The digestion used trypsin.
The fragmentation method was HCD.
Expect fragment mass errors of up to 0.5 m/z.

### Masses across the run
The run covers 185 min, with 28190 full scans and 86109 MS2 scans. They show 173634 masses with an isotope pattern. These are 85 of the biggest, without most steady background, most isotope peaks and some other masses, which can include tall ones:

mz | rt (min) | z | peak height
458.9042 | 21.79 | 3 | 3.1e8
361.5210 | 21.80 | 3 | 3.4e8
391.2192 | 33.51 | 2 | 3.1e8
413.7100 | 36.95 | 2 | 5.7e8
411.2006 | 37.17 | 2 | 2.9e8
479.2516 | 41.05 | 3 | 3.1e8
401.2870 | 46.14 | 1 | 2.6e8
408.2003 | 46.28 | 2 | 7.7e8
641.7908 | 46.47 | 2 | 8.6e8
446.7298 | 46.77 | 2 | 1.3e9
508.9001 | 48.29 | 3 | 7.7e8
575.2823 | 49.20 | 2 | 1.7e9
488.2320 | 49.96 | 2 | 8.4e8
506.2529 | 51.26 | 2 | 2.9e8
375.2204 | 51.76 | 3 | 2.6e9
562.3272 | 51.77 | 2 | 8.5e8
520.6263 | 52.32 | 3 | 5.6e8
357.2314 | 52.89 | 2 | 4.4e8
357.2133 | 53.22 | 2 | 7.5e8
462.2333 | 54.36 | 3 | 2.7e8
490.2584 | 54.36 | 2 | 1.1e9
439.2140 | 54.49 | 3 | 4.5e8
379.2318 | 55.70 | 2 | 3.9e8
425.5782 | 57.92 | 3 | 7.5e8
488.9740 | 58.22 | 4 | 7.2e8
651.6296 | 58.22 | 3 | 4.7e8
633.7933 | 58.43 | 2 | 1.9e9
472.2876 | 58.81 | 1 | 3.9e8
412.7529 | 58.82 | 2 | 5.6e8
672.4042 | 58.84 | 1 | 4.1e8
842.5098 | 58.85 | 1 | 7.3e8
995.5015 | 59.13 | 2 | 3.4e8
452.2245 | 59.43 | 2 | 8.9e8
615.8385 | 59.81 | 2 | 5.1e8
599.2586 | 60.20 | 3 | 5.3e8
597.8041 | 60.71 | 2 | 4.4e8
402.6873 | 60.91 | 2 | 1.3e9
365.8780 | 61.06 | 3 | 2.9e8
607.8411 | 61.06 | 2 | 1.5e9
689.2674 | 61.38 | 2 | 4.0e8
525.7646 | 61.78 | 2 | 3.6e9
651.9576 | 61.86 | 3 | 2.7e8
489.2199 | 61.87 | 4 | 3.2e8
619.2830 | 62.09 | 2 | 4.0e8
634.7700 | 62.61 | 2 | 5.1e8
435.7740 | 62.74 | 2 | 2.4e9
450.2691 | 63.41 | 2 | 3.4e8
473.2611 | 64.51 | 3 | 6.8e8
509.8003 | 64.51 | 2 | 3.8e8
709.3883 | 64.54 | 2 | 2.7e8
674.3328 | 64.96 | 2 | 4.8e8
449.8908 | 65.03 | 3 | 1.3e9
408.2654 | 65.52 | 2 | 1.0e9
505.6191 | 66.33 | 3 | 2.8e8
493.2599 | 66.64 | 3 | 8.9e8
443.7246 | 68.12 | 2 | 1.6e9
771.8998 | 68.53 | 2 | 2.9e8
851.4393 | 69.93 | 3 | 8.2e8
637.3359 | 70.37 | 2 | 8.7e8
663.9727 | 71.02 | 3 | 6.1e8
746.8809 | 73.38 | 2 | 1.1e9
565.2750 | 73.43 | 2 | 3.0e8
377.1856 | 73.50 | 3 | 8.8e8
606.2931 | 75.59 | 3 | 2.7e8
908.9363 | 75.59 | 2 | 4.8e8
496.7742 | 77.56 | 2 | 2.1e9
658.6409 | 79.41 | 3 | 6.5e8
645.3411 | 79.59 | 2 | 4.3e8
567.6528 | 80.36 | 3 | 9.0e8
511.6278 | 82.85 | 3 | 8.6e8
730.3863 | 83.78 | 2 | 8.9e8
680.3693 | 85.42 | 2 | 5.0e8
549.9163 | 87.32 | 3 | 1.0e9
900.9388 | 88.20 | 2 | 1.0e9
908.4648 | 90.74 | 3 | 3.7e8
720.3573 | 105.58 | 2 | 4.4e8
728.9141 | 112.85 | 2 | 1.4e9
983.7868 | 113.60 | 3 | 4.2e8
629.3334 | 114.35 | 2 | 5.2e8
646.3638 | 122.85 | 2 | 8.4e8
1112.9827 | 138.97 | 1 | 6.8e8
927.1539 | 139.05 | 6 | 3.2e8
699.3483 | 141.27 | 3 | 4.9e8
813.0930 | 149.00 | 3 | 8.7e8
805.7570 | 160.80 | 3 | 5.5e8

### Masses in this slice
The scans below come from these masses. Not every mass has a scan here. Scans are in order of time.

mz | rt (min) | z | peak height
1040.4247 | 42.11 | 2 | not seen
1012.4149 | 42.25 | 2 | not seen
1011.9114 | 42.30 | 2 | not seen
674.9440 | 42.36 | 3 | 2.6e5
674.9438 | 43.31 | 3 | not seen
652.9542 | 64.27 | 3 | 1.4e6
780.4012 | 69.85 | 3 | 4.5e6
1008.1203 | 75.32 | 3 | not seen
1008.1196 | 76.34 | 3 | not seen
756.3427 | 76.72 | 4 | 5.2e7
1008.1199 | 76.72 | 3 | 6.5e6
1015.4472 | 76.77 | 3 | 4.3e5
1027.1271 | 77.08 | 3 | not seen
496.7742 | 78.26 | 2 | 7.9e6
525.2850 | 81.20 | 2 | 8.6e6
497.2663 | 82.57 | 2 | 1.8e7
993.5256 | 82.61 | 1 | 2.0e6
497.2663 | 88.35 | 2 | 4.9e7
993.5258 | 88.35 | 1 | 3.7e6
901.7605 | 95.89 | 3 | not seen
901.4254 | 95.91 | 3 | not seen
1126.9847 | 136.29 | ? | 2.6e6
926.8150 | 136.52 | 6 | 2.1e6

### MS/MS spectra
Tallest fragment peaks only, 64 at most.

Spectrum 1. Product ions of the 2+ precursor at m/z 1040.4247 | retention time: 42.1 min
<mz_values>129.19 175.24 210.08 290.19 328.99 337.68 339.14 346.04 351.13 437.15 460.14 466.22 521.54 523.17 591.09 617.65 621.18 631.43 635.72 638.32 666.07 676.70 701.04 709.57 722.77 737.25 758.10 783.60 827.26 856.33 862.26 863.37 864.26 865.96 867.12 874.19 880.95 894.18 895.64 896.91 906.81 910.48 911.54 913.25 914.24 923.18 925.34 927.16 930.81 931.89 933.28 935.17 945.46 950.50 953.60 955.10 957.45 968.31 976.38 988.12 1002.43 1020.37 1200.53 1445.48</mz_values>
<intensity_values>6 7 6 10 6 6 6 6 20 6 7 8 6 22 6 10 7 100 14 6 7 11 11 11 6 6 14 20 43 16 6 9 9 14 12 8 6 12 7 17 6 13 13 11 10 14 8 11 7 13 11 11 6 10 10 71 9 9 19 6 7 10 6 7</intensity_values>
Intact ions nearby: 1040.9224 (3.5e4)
Peptide call: EC(cam)GC(cam)ESGFK(cam)DKSDGDFGK
Reliability: low, 40%
Also possible: EC(cam)GC(cam)ESGFKDK(cam)SDGDFGK (very low, 30%)
Assignments (best match): y3 at 351.13, y4 at 466.22, y5 at 523.17, y6 at 638.32, y9 at 968.31, y13++ at 722.77, b2 at 290.19, b8 at 927.16, y1-H2O at 129.19, y6-NH3 at 621.18, b3-H2O at 328.99

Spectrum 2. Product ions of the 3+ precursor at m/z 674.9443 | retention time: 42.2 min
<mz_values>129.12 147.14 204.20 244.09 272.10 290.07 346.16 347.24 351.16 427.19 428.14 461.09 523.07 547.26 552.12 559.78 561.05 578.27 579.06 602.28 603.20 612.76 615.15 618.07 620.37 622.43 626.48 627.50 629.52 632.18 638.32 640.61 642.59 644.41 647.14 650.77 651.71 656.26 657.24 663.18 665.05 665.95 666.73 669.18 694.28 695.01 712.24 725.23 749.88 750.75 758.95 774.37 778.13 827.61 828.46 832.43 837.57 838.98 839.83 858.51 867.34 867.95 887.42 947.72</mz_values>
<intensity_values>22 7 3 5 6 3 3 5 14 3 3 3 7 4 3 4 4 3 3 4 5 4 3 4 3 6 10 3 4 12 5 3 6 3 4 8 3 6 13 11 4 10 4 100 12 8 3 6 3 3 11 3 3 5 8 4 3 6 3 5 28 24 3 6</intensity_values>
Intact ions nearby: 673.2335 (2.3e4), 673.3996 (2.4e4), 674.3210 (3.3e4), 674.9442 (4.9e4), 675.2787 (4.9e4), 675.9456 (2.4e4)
Peptide call: EC(cam)GC(cam)ESGFKDKSDGDFGK
Reliability: high, 99%
Also possible: none found
Assignments: y1 at 147.14, y2 at 204.20, y3 at 351.16, y5 at 523.07, y6 at 638.32, y7 at 725.23, y11++ at 622.43, y12++ at 650.77, y13++ at 694.28, y14++ at 758.95, y15++ at 838.98, y16++ at 867.34, y17+++ at 632.18, b2 at 290.07, y1-H2O at 129.12, b5-H2O at 618.07, b17+++ or y17-NH3+++ at 626.48, precursor-H2O+++ at 669.18

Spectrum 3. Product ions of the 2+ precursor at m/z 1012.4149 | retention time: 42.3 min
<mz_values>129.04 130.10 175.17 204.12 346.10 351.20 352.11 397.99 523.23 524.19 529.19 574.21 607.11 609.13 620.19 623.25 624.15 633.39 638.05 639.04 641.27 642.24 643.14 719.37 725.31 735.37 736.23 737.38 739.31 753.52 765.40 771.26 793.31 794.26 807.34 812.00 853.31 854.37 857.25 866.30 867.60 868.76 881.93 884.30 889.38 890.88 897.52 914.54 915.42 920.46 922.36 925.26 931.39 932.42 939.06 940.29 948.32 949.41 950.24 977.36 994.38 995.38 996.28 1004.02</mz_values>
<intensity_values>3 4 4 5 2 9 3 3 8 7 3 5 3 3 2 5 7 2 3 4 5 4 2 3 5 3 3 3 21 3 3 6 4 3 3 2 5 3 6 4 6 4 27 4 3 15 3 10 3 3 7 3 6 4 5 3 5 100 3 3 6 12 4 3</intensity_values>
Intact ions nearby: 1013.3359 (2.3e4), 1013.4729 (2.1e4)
Peptide call: EC(cam)GC(cam)ESGFKDKSDGDFGK isolated at M+1
Reliability: fairly high, 90%
Also possible: none found
Assignments: y2 at 204.12, y3 at 351.20, y5 at 523.23, y7 at 725.31, y8 at 853.31, y1-H2O at 129.04, y1-NH3 at 130.10, y3 M+1 at 352.11, y8 M+1 at 854.37

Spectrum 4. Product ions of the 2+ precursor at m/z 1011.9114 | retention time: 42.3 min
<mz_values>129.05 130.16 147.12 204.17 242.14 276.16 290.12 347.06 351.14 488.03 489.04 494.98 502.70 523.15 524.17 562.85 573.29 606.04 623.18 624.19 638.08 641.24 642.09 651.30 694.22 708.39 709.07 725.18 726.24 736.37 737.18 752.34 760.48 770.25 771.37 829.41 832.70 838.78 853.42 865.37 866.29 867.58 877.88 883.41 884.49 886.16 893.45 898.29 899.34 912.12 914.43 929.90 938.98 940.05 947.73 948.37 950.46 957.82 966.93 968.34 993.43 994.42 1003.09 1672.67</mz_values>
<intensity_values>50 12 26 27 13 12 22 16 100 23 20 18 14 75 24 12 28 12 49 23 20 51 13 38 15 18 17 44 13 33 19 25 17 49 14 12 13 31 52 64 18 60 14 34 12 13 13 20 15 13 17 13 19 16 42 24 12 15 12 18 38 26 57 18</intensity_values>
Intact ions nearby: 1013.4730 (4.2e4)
The same neutral mass as scan 2, in a different charge state and at about the same time. Shared peaks include scan 2's y2, y3, y5, y6, y7, y13++, y15++ and y16++.
Peptide call: EC(cam)GC(cam)ESGFKDKSDGDFGK
Reliability: high, 99%
Also possible: none found
Assignments: y1 at 147.12, y2 at 204.17, y3 at 351.14, y5 at 523.15, y6 at 638.08, y7 at 725.18, y8 at 853.42, y9 at 968.34, y12++ at 651.30, y13++ at 694.22, y15++ at 838.78, y16++ at 867.58, y17++ at 947.73, b2 at 290.12, b3 at 347.06, b15 at 1672.67, y1-H2O at 129.05, y7-NH3 at 708.39, y9-H2O at 950.46, a7 at 752.34, precursor-H2O++ at 1003.09, y5 M+1 at 524.17, y7 M+1 at 726.24

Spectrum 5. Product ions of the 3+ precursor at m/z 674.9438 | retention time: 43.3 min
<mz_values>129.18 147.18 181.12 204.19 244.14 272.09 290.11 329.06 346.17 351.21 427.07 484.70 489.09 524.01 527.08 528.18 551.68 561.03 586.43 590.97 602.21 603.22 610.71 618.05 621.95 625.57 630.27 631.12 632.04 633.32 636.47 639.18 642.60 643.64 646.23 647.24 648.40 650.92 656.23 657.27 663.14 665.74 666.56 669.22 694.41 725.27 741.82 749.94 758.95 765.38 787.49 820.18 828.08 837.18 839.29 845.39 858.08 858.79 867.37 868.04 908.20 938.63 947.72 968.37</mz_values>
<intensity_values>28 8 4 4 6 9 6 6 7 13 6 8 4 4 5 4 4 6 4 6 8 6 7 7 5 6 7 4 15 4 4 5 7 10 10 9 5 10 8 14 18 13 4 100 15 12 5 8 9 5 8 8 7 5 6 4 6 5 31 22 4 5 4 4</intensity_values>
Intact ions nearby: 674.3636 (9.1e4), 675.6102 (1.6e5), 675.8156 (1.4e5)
The same neutral mass as scan 4, in a different charge state. Recurring here: scan 4's y1, y2, y3, y7, y9, y12++, y13++ and y16++.
Peptide call: EC(cam)GC(cam)ESGFKDKSDGDFGK
Reliability: high, 99%
Also possible: none found
Assignments: y1 at 147.18, y2 at 204.19, y3 at 351.21, y7 at 725.27, y9 at 968.37, y9++ at 484.70, y12++ at 650.92, y13++ at 694.41, y14++ at 758.95, y16++ at 867.37, y17+++ at 632.04, b2 at 290.11, y1-H2O at 129.18, b2-H2O at 272.09, b3-H2O at 329.06, b4-H2O at 489.09, precursor-H2O+++ at 669.22

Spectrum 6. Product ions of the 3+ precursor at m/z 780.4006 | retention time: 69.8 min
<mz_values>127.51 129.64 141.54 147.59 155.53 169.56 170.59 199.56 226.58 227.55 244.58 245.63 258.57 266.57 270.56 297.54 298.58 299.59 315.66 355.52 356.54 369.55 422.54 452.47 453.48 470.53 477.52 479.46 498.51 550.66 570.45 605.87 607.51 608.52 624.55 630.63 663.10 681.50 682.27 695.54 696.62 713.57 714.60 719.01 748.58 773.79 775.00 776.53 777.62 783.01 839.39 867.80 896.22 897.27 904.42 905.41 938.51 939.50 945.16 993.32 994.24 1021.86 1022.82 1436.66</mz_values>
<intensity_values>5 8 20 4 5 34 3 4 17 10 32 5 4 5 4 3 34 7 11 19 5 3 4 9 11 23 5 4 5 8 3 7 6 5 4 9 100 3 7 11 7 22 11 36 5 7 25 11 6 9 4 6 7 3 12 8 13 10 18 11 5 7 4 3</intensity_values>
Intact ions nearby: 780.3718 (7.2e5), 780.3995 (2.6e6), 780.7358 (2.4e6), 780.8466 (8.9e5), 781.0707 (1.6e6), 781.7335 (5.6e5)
Peptide call: PAEGPPGGIQPEAAEPKPTAEAPK
Reliability: high, 99%
Also possible: none found
Assignments: y2 at 244.58, y3 at 315.66, y5++ at 258.57, y7 at 713.57, y9 at 938.51, y16++ at 839.39, y17++ at 867.80, y18++ at 896.22, y20++ at 993.32, y21++ at 1021.86, b2 at 169.56, b3 at 298.58, b4 at 355.52, b5 at 452.47, b9 at 776.53, y3-H2O at 297.54, y5-NH3 at 498.51, y7-H2O at 695.54, y15-H2O++ at 773.79, b19-H2O++ or b10 at 904.42, b4 M+1 at 356.54, y7 M+1 at 714.60, b9 M+1 at 777.62, y9 M+1 at 939.50

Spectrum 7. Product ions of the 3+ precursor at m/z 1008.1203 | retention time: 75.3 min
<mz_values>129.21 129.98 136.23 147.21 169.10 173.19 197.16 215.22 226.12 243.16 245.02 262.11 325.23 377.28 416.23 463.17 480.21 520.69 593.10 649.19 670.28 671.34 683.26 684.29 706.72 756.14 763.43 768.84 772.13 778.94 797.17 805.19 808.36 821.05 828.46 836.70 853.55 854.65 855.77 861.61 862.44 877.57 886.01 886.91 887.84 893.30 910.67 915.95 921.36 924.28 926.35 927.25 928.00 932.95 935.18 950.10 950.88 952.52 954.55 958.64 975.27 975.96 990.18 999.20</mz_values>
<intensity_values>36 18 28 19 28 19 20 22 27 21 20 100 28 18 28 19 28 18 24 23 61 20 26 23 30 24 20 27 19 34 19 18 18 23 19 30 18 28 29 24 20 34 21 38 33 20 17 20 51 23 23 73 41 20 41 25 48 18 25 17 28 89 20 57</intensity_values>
Peptide call: ATAPVKDEYEFDEDDEQDRVPPVDDK
Reliability: high, 99%
Also possible: none found
Assignments: y1 at 147.21, y2 at 262.11, y3 at 377.28, y6 at 670.28, y12++ at 706.72, y23+++ at 927.25, b2 at 173.19, b7 at 683.26, b9 at 975.27, b16++ at 928.00, y1-H2O at 129.21, b3-H2O at 226.12, y24+++ or y16-H2O++ at 950.88, Imm-Y at 136.23, y6 M+1 at 671.34

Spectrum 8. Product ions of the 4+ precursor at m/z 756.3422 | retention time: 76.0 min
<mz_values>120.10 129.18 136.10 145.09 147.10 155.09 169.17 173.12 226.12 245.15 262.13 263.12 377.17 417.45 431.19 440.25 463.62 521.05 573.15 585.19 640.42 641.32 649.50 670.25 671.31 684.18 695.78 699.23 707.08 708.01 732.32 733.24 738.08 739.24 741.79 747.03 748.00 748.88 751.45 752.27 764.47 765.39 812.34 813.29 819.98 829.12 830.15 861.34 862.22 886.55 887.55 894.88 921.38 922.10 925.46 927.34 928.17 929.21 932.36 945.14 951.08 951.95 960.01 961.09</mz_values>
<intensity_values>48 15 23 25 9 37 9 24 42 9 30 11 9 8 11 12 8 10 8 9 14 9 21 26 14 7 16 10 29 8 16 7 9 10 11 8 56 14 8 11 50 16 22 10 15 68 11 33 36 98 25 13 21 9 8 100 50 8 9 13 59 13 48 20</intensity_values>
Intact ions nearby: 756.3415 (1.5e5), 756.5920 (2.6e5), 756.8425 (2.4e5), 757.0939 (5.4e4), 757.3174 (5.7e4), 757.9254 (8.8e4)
Same neutral mass as scan 7, at another charge. Recurring here: that scan's b2, y1, y2, y3, y6, y12++ and y23+++.
Peptide call: ATAPVKDEYEFDEDDEQDRVPPVDDK
Reliability: high, 99%
Also possible: none found
Assignments: y1 at 147.10, y2 at 262.13, y3 at 377.17, y5 at 573.15, y6 at 670.25, y8 at 925.46, y11++ at 649.50, y12++ at 707.08, y13++ at 764.47, y14++ at 829.12, y15++ at 886.55, y16++ at 960.01, y22+++ at 894.88, y23+++ at 927.34, b2 at 173.12, b5 at 440.25, b8 at 812.34, b12++ at 684.18, b13++ at 748.00, y2-NH3 at 245.15, y7-H2O at 751.45, b2-H2O at 155.09, b3-H2O at 226.12, a2 at 145.09, y24+++ or y16-H2O++ at 951.08, Imm-F at 120.10, Imm-Y at 136.10, y6 M+1 at 671.31, b8 M+1 at 813.29

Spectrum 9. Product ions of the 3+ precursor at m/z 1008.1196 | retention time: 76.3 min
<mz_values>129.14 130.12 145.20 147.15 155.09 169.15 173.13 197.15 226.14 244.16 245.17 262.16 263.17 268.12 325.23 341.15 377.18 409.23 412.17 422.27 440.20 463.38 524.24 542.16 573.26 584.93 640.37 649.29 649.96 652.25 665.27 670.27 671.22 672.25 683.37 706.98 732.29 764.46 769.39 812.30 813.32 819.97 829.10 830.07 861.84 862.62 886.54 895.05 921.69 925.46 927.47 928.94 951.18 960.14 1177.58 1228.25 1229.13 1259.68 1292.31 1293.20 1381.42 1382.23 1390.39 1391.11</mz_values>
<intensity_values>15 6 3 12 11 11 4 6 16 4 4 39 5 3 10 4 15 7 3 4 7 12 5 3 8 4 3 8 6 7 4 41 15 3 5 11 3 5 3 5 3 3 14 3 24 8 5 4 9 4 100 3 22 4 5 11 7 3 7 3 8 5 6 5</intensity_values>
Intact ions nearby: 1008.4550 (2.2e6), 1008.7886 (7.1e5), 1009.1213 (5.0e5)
The same precursor as scan 7. The peaks in common include scan 7's b2, b7, y1, y2, y3, y6, y12++ and y23+++.
Peptide call: ATAPVKDEYEFDEDDEQDRVPPVDDK
Reliability: high, 99%
Also possible: none found
Assignments: y1 at 147.15, y2 at 262.16, y3 at 377.18, y5 at 573.26, y6 at 670.27, y7 at 769.39, y8 at 925.46, y8++ at 463.38, y11++ at 649.29, y12++ at 706.98, y13++ at 764.46, y14++ at 829.10, y15++ at 886.54, y16++ at 960.14, y20++ at 1228.25, y21++ at 1292.31, y21+++ at 861.84, y23+++ at 927.47, b2 at 173.13, b4 at 341.15, b5 at 440.20, b7 at 683.37, y1-H2O at 129.14, y2-NH3 at 245.17, y6-H2O at 652.25, y14-H2O++ at 819.97, b2-H2O at 155.09, b3-H2O at 226.14, b5-H2O at 422.27, a2 at 145.20, y16-H2O++ or y24+++ at 951.18, b24++ or y23-H2O++ at 1381.42, y6 M+1 at 671.22

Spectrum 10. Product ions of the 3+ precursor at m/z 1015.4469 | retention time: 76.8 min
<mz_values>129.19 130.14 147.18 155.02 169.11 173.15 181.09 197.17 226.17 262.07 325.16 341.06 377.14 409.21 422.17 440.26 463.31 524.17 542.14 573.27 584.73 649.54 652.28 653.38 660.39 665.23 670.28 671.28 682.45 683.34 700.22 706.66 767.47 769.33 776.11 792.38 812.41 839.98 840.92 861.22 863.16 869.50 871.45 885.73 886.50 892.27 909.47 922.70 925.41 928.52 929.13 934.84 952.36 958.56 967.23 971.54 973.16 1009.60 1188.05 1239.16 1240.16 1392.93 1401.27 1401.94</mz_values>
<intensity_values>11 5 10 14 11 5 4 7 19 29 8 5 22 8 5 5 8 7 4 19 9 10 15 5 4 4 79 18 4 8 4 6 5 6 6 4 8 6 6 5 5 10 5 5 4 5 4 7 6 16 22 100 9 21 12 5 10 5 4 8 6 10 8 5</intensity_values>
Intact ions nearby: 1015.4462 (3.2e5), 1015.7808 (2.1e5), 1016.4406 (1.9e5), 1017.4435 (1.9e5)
Against scan 8, this peptide measures about 21.98 Da heavier. Shared peaks include scan 8's b8, y1, y2, y3, y5, y6, y8 and y11++. Shifted by that mass, divided by the ion's charge: that scan's y14++ to 839.98, y23+++ to 934.84.
Peptide call: ATAPVKDEYEFDEDDEQDRVPPVDDK with a sodium ion in place of a proton (+21.982 Da) (unlocalised)
Reliability: fairly high, 90%
Also possible: none found
Assignments: y1 at 147.18, y2 at 262.07, y3 at 377.14, y5 at 573.27, y6 at 670.28, y7 at 769.33, y8 at 925.41, y8++ at 463.31, y10++ at 584.73, y11++ at 649.54, y14++ at 839.98, y20++ at 1239.16, y23++ at 1401.27, y23+++ at 934.84, b2 at 173.15, b4 at 341.06, b5 at 440.26, b7 at 683.34, b8 at 812.41, b20++ at 1188.05, y6-H2O at 652.28, b2-H2O at 155.02, b3-H2O at 226.17, b5-H2O at 422.17, b24+++ or y23-H2O+++ at 928.52, y24-H2O+++ or y24-NH3+++ at 952.36, y6 M+1 at 671.28

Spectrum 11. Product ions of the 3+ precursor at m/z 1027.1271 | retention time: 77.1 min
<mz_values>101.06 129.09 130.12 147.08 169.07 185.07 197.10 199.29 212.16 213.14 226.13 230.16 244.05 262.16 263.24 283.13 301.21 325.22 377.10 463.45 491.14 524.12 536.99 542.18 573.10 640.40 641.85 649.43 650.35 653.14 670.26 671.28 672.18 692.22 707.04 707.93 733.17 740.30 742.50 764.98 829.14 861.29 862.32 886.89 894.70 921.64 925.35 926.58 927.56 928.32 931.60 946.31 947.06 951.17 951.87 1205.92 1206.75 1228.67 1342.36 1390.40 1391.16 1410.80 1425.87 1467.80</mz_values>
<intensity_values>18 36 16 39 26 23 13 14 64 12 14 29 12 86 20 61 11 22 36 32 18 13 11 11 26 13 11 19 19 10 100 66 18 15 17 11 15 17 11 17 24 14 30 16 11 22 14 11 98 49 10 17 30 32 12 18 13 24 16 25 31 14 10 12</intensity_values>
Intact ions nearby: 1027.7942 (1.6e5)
Compared with scan 8, the neutral mass is about 57.02 Da heavier. The peaks in common include that scan's y3, y5, y6, y8, y11++, y12++, y14++ and y23+++. Shifted by that mass: that scan's b2 to 230.16.
Peptide call: (cam)-ATAPVKDEYEFDEDDEQDRVPPVDDK
Reliability: medium, 70%
Also possible: none found
Assignments: y1 at 147.08, y2 at 262.16, y3 at 377.10, y5 at 573.10, y6 at 670.26, y8 at 925.35, y8++ at 463.45, y11++ at 649.43, y12++ at 707.04, y14++ at 829.14, y23++ at 1390.40, y23+++ at 927.56, y24++ at 1425.87, b2 at 230.16, b3 at 301.21, b7 at 740.30, b20++ at 1205.92, y2-H2O at 244.05, b2-H2O at 212.16, b3-H2O at 283.13, a1 at 101.06, b1 or y1-H2O at 129.09, y24+++ or y16-H2O++ at 951.17

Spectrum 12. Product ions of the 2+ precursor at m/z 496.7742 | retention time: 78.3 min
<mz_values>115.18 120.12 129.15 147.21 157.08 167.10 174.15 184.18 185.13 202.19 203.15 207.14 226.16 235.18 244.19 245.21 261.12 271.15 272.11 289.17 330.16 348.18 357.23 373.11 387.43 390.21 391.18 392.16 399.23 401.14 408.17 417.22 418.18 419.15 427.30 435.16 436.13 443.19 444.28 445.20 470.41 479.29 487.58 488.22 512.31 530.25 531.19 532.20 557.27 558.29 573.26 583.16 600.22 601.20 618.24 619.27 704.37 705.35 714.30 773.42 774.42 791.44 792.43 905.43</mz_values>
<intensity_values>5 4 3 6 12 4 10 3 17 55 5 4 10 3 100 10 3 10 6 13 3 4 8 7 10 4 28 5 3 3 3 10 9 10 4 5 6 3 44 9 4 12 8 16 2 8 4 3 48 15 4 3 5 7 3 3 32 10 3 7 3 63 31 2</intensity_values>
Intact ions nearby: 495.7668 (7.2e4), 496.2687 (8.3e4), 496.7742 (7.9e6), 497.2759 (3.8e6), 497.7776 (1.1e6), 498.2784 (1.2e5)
Peptide call: SNSFISIPK
Reliability: high, 99%
Also possible: none found
Assignments: y1 at 147.21, y2 at 244.19, y3 at 357.23, y4 at 444.28, y5 at 557.27, y6 at 704.37, y7 at 791.44, y8 at 905.43, b2 at 202.19, b3 at 289.17, b4 at 436.13, y1-H2O at 129.15, y2-H2O at 226.16, y4-NH3 at 427.30, y7-H2O at 773.42, y7-H2O++ at 387.43, b2-H2O at 184.18, b2-NH3 at 185.13, b3-H2O at 271.15, b4-NH3 at 419.15, b6-H2O at 618.24, a2 at 174.15, a3 at 261.12, a4 at 408.17, precursor-H2O++ at 487.58, Imm-F at 120.12, y4 M+1 at 445.20, y5 M+1 at 558.29, y6 M+1 at 705.35, y7 M+1 at 792.43

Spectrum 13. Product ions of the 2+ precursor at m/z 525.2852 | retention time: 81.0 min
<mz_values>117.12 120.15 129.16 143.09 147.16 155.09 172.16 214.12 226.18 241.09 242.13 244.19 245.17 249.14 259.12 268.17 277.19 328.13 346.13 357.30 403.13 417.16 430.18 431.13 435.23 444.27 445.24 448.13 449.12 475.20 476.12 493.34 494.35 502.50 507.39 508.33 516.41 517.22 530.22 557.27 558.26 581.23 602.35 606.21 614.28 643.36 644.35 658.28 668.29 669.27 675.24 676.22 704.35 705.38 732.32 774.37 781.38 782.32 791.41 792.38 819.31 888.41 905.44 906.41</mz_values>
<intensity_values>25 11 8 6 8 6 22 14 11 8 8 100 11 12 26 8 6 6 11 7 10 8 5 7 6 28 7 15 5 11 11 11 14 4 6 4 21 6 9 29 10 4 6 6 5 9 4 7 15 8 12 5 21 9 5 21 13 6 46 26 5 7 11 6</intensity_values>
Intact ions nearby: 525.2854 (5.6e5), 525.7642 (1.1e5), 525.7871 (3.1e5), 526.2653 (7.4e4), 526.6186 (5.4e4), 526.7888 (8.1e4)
Compared with scan 12, the neutral mass is about 57.02 Da heavier. Shared peaks include that scan's y1, y2, y3, y4, y5, y6, y7 and y8. Moved by the same mass: that scan's b2 to 259.12, b3 to 346.13.
Peptide call: (cam)-SNSFISIPK
Reliability: medium, 75%
Also possible: none found
Assignments: y1 at 147.16, y2 at 244.19, y3 at 357.30, y4 at 444.27, y5 at 557.27, y6 at 704.35, y7 at 791.41, y8 at 905.44, b2 at 259.12, b3 at 346.13, b5 at 606.21, y1-H2O at 129.16, y2-H2O at 226.18, y8-NH3 at 888.41, b2-H2O at 241.09, b2-NH3 at 242.13, b3-H2O at 328.13, b4-H2O at 475.20, b6-H2O at 675.24, a1 at 117.12, precursor-H2O++ at 516.41, Imm-F at 120.15, y4 M+1 at 445.24, y5 M+1 at 558.26, y6 M+1 at 705.38, y7 M+1 at 792.38, y8 M+1 at 906.41

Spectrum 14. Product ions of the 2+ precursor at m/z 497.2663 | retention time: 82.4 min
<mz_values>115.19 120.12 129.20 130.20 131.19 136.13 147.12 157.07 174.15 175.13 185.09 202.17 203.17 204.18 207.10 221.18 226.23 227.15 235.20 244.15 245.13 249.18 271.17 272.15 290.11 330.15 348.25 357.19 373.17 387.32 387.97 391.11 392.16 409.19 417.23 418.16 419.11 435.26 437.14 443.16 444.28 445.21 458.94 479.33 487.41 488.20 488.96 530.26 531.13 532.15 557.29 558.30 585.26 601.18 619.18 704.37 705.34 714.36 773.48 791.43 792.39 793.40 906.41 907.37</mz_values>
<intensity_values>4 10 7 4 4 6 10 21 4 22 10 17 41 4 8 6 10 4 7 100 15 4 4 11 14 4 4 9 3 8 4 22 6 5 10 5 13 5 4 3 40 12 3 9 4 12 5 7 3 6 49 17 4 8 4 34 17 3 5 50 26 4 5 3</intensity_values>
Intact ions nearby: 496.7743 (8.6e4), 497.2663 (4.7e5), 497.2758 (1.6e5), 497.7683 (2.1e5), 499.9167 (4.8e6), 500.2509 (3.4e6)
Relative to scan 12, the neutral mass is about 0.98 Da heavier. Shared peaks include scan 12's y1, y2, y3, y4, y5, y6 and y7.
Peptide call: SN(deam)SFISIPK
Reliability: high, 99%
Also possible: none found
Assignments: y1 at 147.12, y2 at 244.15, y3 at 357.19, y4 at 444.28, y5 at 557.29, y6 at 704.37, y7 at 791.43, y8 at 906.41, b2 at 203.17, b3 at 290.11, b4 at 437.14, y2-H2O at 226.23, y7-H2O at 773.48, b2-H2O at 185.09, b3-H2O at 272.15, b4-H2O at 419.11, b5-H2O at 532.15, b6-H2O at 619.18, a2 at 175.13, a4 at 409.19, precursor-H2O++ at 488.20, Imm-F at 120.12, y4 M+1 at 445.21, y5 M+1 at 558.30, y6 M+1 at 705.34, y7 M+1 at 792.39, y8 M+1 at 907.37

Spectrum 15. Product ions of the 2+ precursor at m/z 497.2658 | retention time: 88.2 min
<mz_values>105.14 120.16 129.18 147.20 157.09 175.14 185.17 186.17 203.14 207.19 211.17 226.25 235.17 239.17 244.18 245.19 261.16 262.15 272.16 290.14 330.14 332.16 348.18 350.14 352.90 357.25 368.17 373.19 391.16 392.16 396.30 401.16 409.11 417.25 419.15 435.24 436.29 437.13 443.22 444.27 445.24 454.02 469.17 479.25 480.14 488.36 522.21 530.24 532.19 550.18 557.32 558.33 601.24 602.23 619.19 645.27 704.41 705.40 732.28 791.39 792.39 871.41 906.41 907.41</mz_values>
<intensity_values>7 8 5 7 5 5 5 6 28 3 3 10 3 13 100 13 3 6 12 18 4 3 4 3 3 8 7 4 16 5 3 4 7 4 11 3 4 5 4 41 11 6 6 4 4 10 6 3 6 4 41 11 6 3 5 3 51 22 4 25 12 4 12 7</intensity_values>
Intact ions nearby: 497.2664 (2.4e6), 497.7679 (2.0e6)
Same precursor as scan 14, but 6 min later. The peaks in common include that scan's y1, y2, y3, y4, y5, y6, y7 and y8.
Peptide call: SN(deam)SFISIPK
Reliability: high, 99%
Also possible: none found
Assignments: y1 at 147.20, y2 at 244.18, y3 at 357.25, y4 at 444.27, y5 at 557.32, y6 at 704.41, y7 at 791.39, y8 at 906.41, b2 at 203.14, b3 at 290.14, b4 at 437.13, b5 at 550.18, y1-H2O at 129.18, b2-H2O at 185.17, b2-NH3 at 186.17, b3-H2O at 272.16, b4-H2O at 419.15, b5-H2O at 532.19, b6-H2O at 619.19, b7-H2O at 732.28, a2 at 175.14, a3 at 262.15, a5 at 522.21, precursor-H2O++ at 488.36, Imm-F at 120.16, y4 M+1 at 445.24, y5 M+1 at 558.33, y6 M+1 at 705.40, y7 M+1 at 792.39, y8 M+1 at 907.41

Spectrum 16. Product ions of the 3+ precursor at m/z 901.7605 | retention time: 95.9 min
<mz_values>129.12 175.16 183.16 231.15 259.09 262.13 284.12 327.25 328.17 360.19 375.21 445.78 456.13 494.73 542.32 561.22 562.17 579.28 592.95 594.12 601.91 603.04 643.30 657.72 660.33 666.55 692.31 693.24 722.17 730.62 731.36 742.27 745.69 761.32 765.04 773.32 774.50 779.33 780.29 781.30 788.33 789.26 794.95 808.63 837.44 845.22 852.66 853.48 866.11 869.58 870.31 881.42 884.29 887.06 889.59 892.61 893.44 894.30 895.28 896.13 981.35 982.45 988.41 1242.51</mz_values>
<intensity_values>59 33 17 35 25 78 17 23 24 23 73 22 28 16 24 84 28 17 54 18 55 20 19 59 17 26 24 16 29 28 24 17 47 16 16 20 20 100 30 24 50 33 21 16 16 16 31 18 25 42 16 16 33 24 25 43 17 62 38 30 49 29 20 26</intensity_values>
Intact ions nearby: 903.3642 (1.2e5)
Peptide call: KVVEGM(ox)QLSLTEESSSSDSMWLSR isolated at M+1
Reliability: high, 99%
Also possible: none found
Assignments: y1 at 175.16, y2 at 262.13, y3 at 375.21, y4 at 561.22, y5 at 692.31, y6 at 779.33, y7 at 894.30, y8 at 981.35, y11 at 1242.51, b3 at 327.25, b4 at 456.13, b6 at 660.33, b7 at 788.33, b9 at 988.41, b9++ at 494.73, b11++ at 601.91, b12++ at 666.55, b13++ at 731.36, b14++ at 774.50, y6-H2O at 761.32, b6-NH3 at 643.30, y4 M+1 at 562.17, y6 M+1 at 780.29, b7 M+1 at 789.26, y7 M+1 at 895.28, y8 M+1 at 982.45

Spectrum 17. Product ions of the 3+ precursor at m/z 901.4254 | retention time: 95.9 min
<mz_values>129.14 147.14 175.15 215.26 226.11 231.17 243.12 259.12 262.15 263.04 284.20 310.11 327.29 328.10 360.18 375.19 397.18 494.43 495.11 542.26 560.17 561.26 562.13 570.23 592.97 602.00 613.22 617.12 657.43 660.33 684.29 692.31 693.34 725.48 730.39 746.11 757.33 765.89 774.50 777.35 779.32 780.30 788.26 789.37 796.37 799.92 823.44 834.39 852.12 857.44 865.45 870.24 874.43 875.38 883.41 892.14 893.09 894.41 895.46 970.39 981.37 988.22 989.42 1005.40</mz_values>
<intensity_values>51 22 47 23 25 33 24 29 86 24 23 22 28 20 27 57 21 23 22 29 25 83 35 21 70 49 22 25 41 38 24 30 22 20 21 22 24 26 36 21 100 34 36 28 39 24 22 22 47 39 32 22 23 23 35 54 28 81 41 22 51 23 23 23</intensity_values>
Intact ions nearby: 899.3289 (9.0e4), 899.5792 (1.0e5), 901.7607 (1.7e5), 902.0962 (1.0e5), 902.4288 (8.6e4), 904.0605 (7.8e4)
Peptide call: KVVEGM(ox)QLSLTEESSSSDSMWLSR
Reliability: high, 99%
Also possible: none found
Assignments: y1 at 175.15, y2 at 262.15, y3 at 375.19, y4 at 561.26, y5 at 692.31, y6 at 779.32, y7 at 894.41, y8 at 981.37, b3 at 327.29, b6 at 660.33, b7 at 788.26, b11++ at 602.00, b14++ at 774.50, b8-H2O at 883.41, b9-H2O at 970.39, b12-H2O++ at 657.43, y4 M+1 at 562.13, y6 M+1 at 780.30, y7 M+1 at 895.46

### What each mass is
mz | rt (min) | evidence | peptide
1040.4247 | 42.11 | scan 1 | EC(cam)GC(cam)ESGFK(cam)DKSDGDFGK (only a guess)
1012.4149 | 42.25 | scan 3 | EC(cam)GC(cam)ESGFKDKSDGDFGK isolated at M+1
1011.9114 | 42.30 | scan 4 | EC(cam)GC(cam)ESGFKDKSDGDFGK
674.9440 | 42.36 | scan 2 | EC(cam)GC(cam)ESGFKDKSDGDFGK
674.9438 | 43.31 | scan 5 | EC(cam)GC(cam)ESGFKDKSDGDFGK
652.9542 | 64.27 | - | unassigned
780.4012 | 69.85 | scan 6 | PAEGPPGGIQPEAAEPKPTAEAPK
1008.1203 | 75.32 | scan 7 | ATAPVKDEYEFDEDDEQDRVPPVDDK
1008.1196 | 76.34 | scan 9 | ATAPVKDEYEFDEDDEQDRVPPVDDK
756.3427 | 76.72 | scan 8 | ATAPVKDEYEFDEDDEQDRVPPVDDK
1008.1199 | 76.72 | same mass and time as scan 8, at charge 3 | ATAPVKDEYEFDEDDEQDRVPPVDDK
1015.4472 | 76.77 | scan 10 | ATAPVKDEYEFDEDDEQDRVPPVDDK, carrying a sodium ion in place of a proton (+21.982 Da) at an undetermined site
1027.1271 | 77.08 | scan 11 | (cam)-ATAPVKDEYEFDEDDEQDRVPPVDDK (uncertain)
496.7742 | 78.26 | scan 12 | SNSFISIPK
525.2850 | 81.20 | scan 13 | (cam)-SNSFISIPK (uncertain)
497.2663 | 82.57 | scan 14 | SN(deam)SFISIPK
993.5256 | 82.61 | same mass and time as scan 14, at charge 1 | SN(deam)SFISIPK
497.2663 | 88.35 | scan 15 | SN(deam)SFISIPK
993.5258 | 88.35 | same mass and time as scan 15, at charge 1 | SN(deam)SFISIPK
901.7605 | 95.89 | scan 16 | KVVEGM(ox)QLSLTEESSSSDSMWLSR isolated at M+1
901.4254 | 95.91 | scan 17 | KVVEGM(ox)QLSLTEESSSSDSMWLSR
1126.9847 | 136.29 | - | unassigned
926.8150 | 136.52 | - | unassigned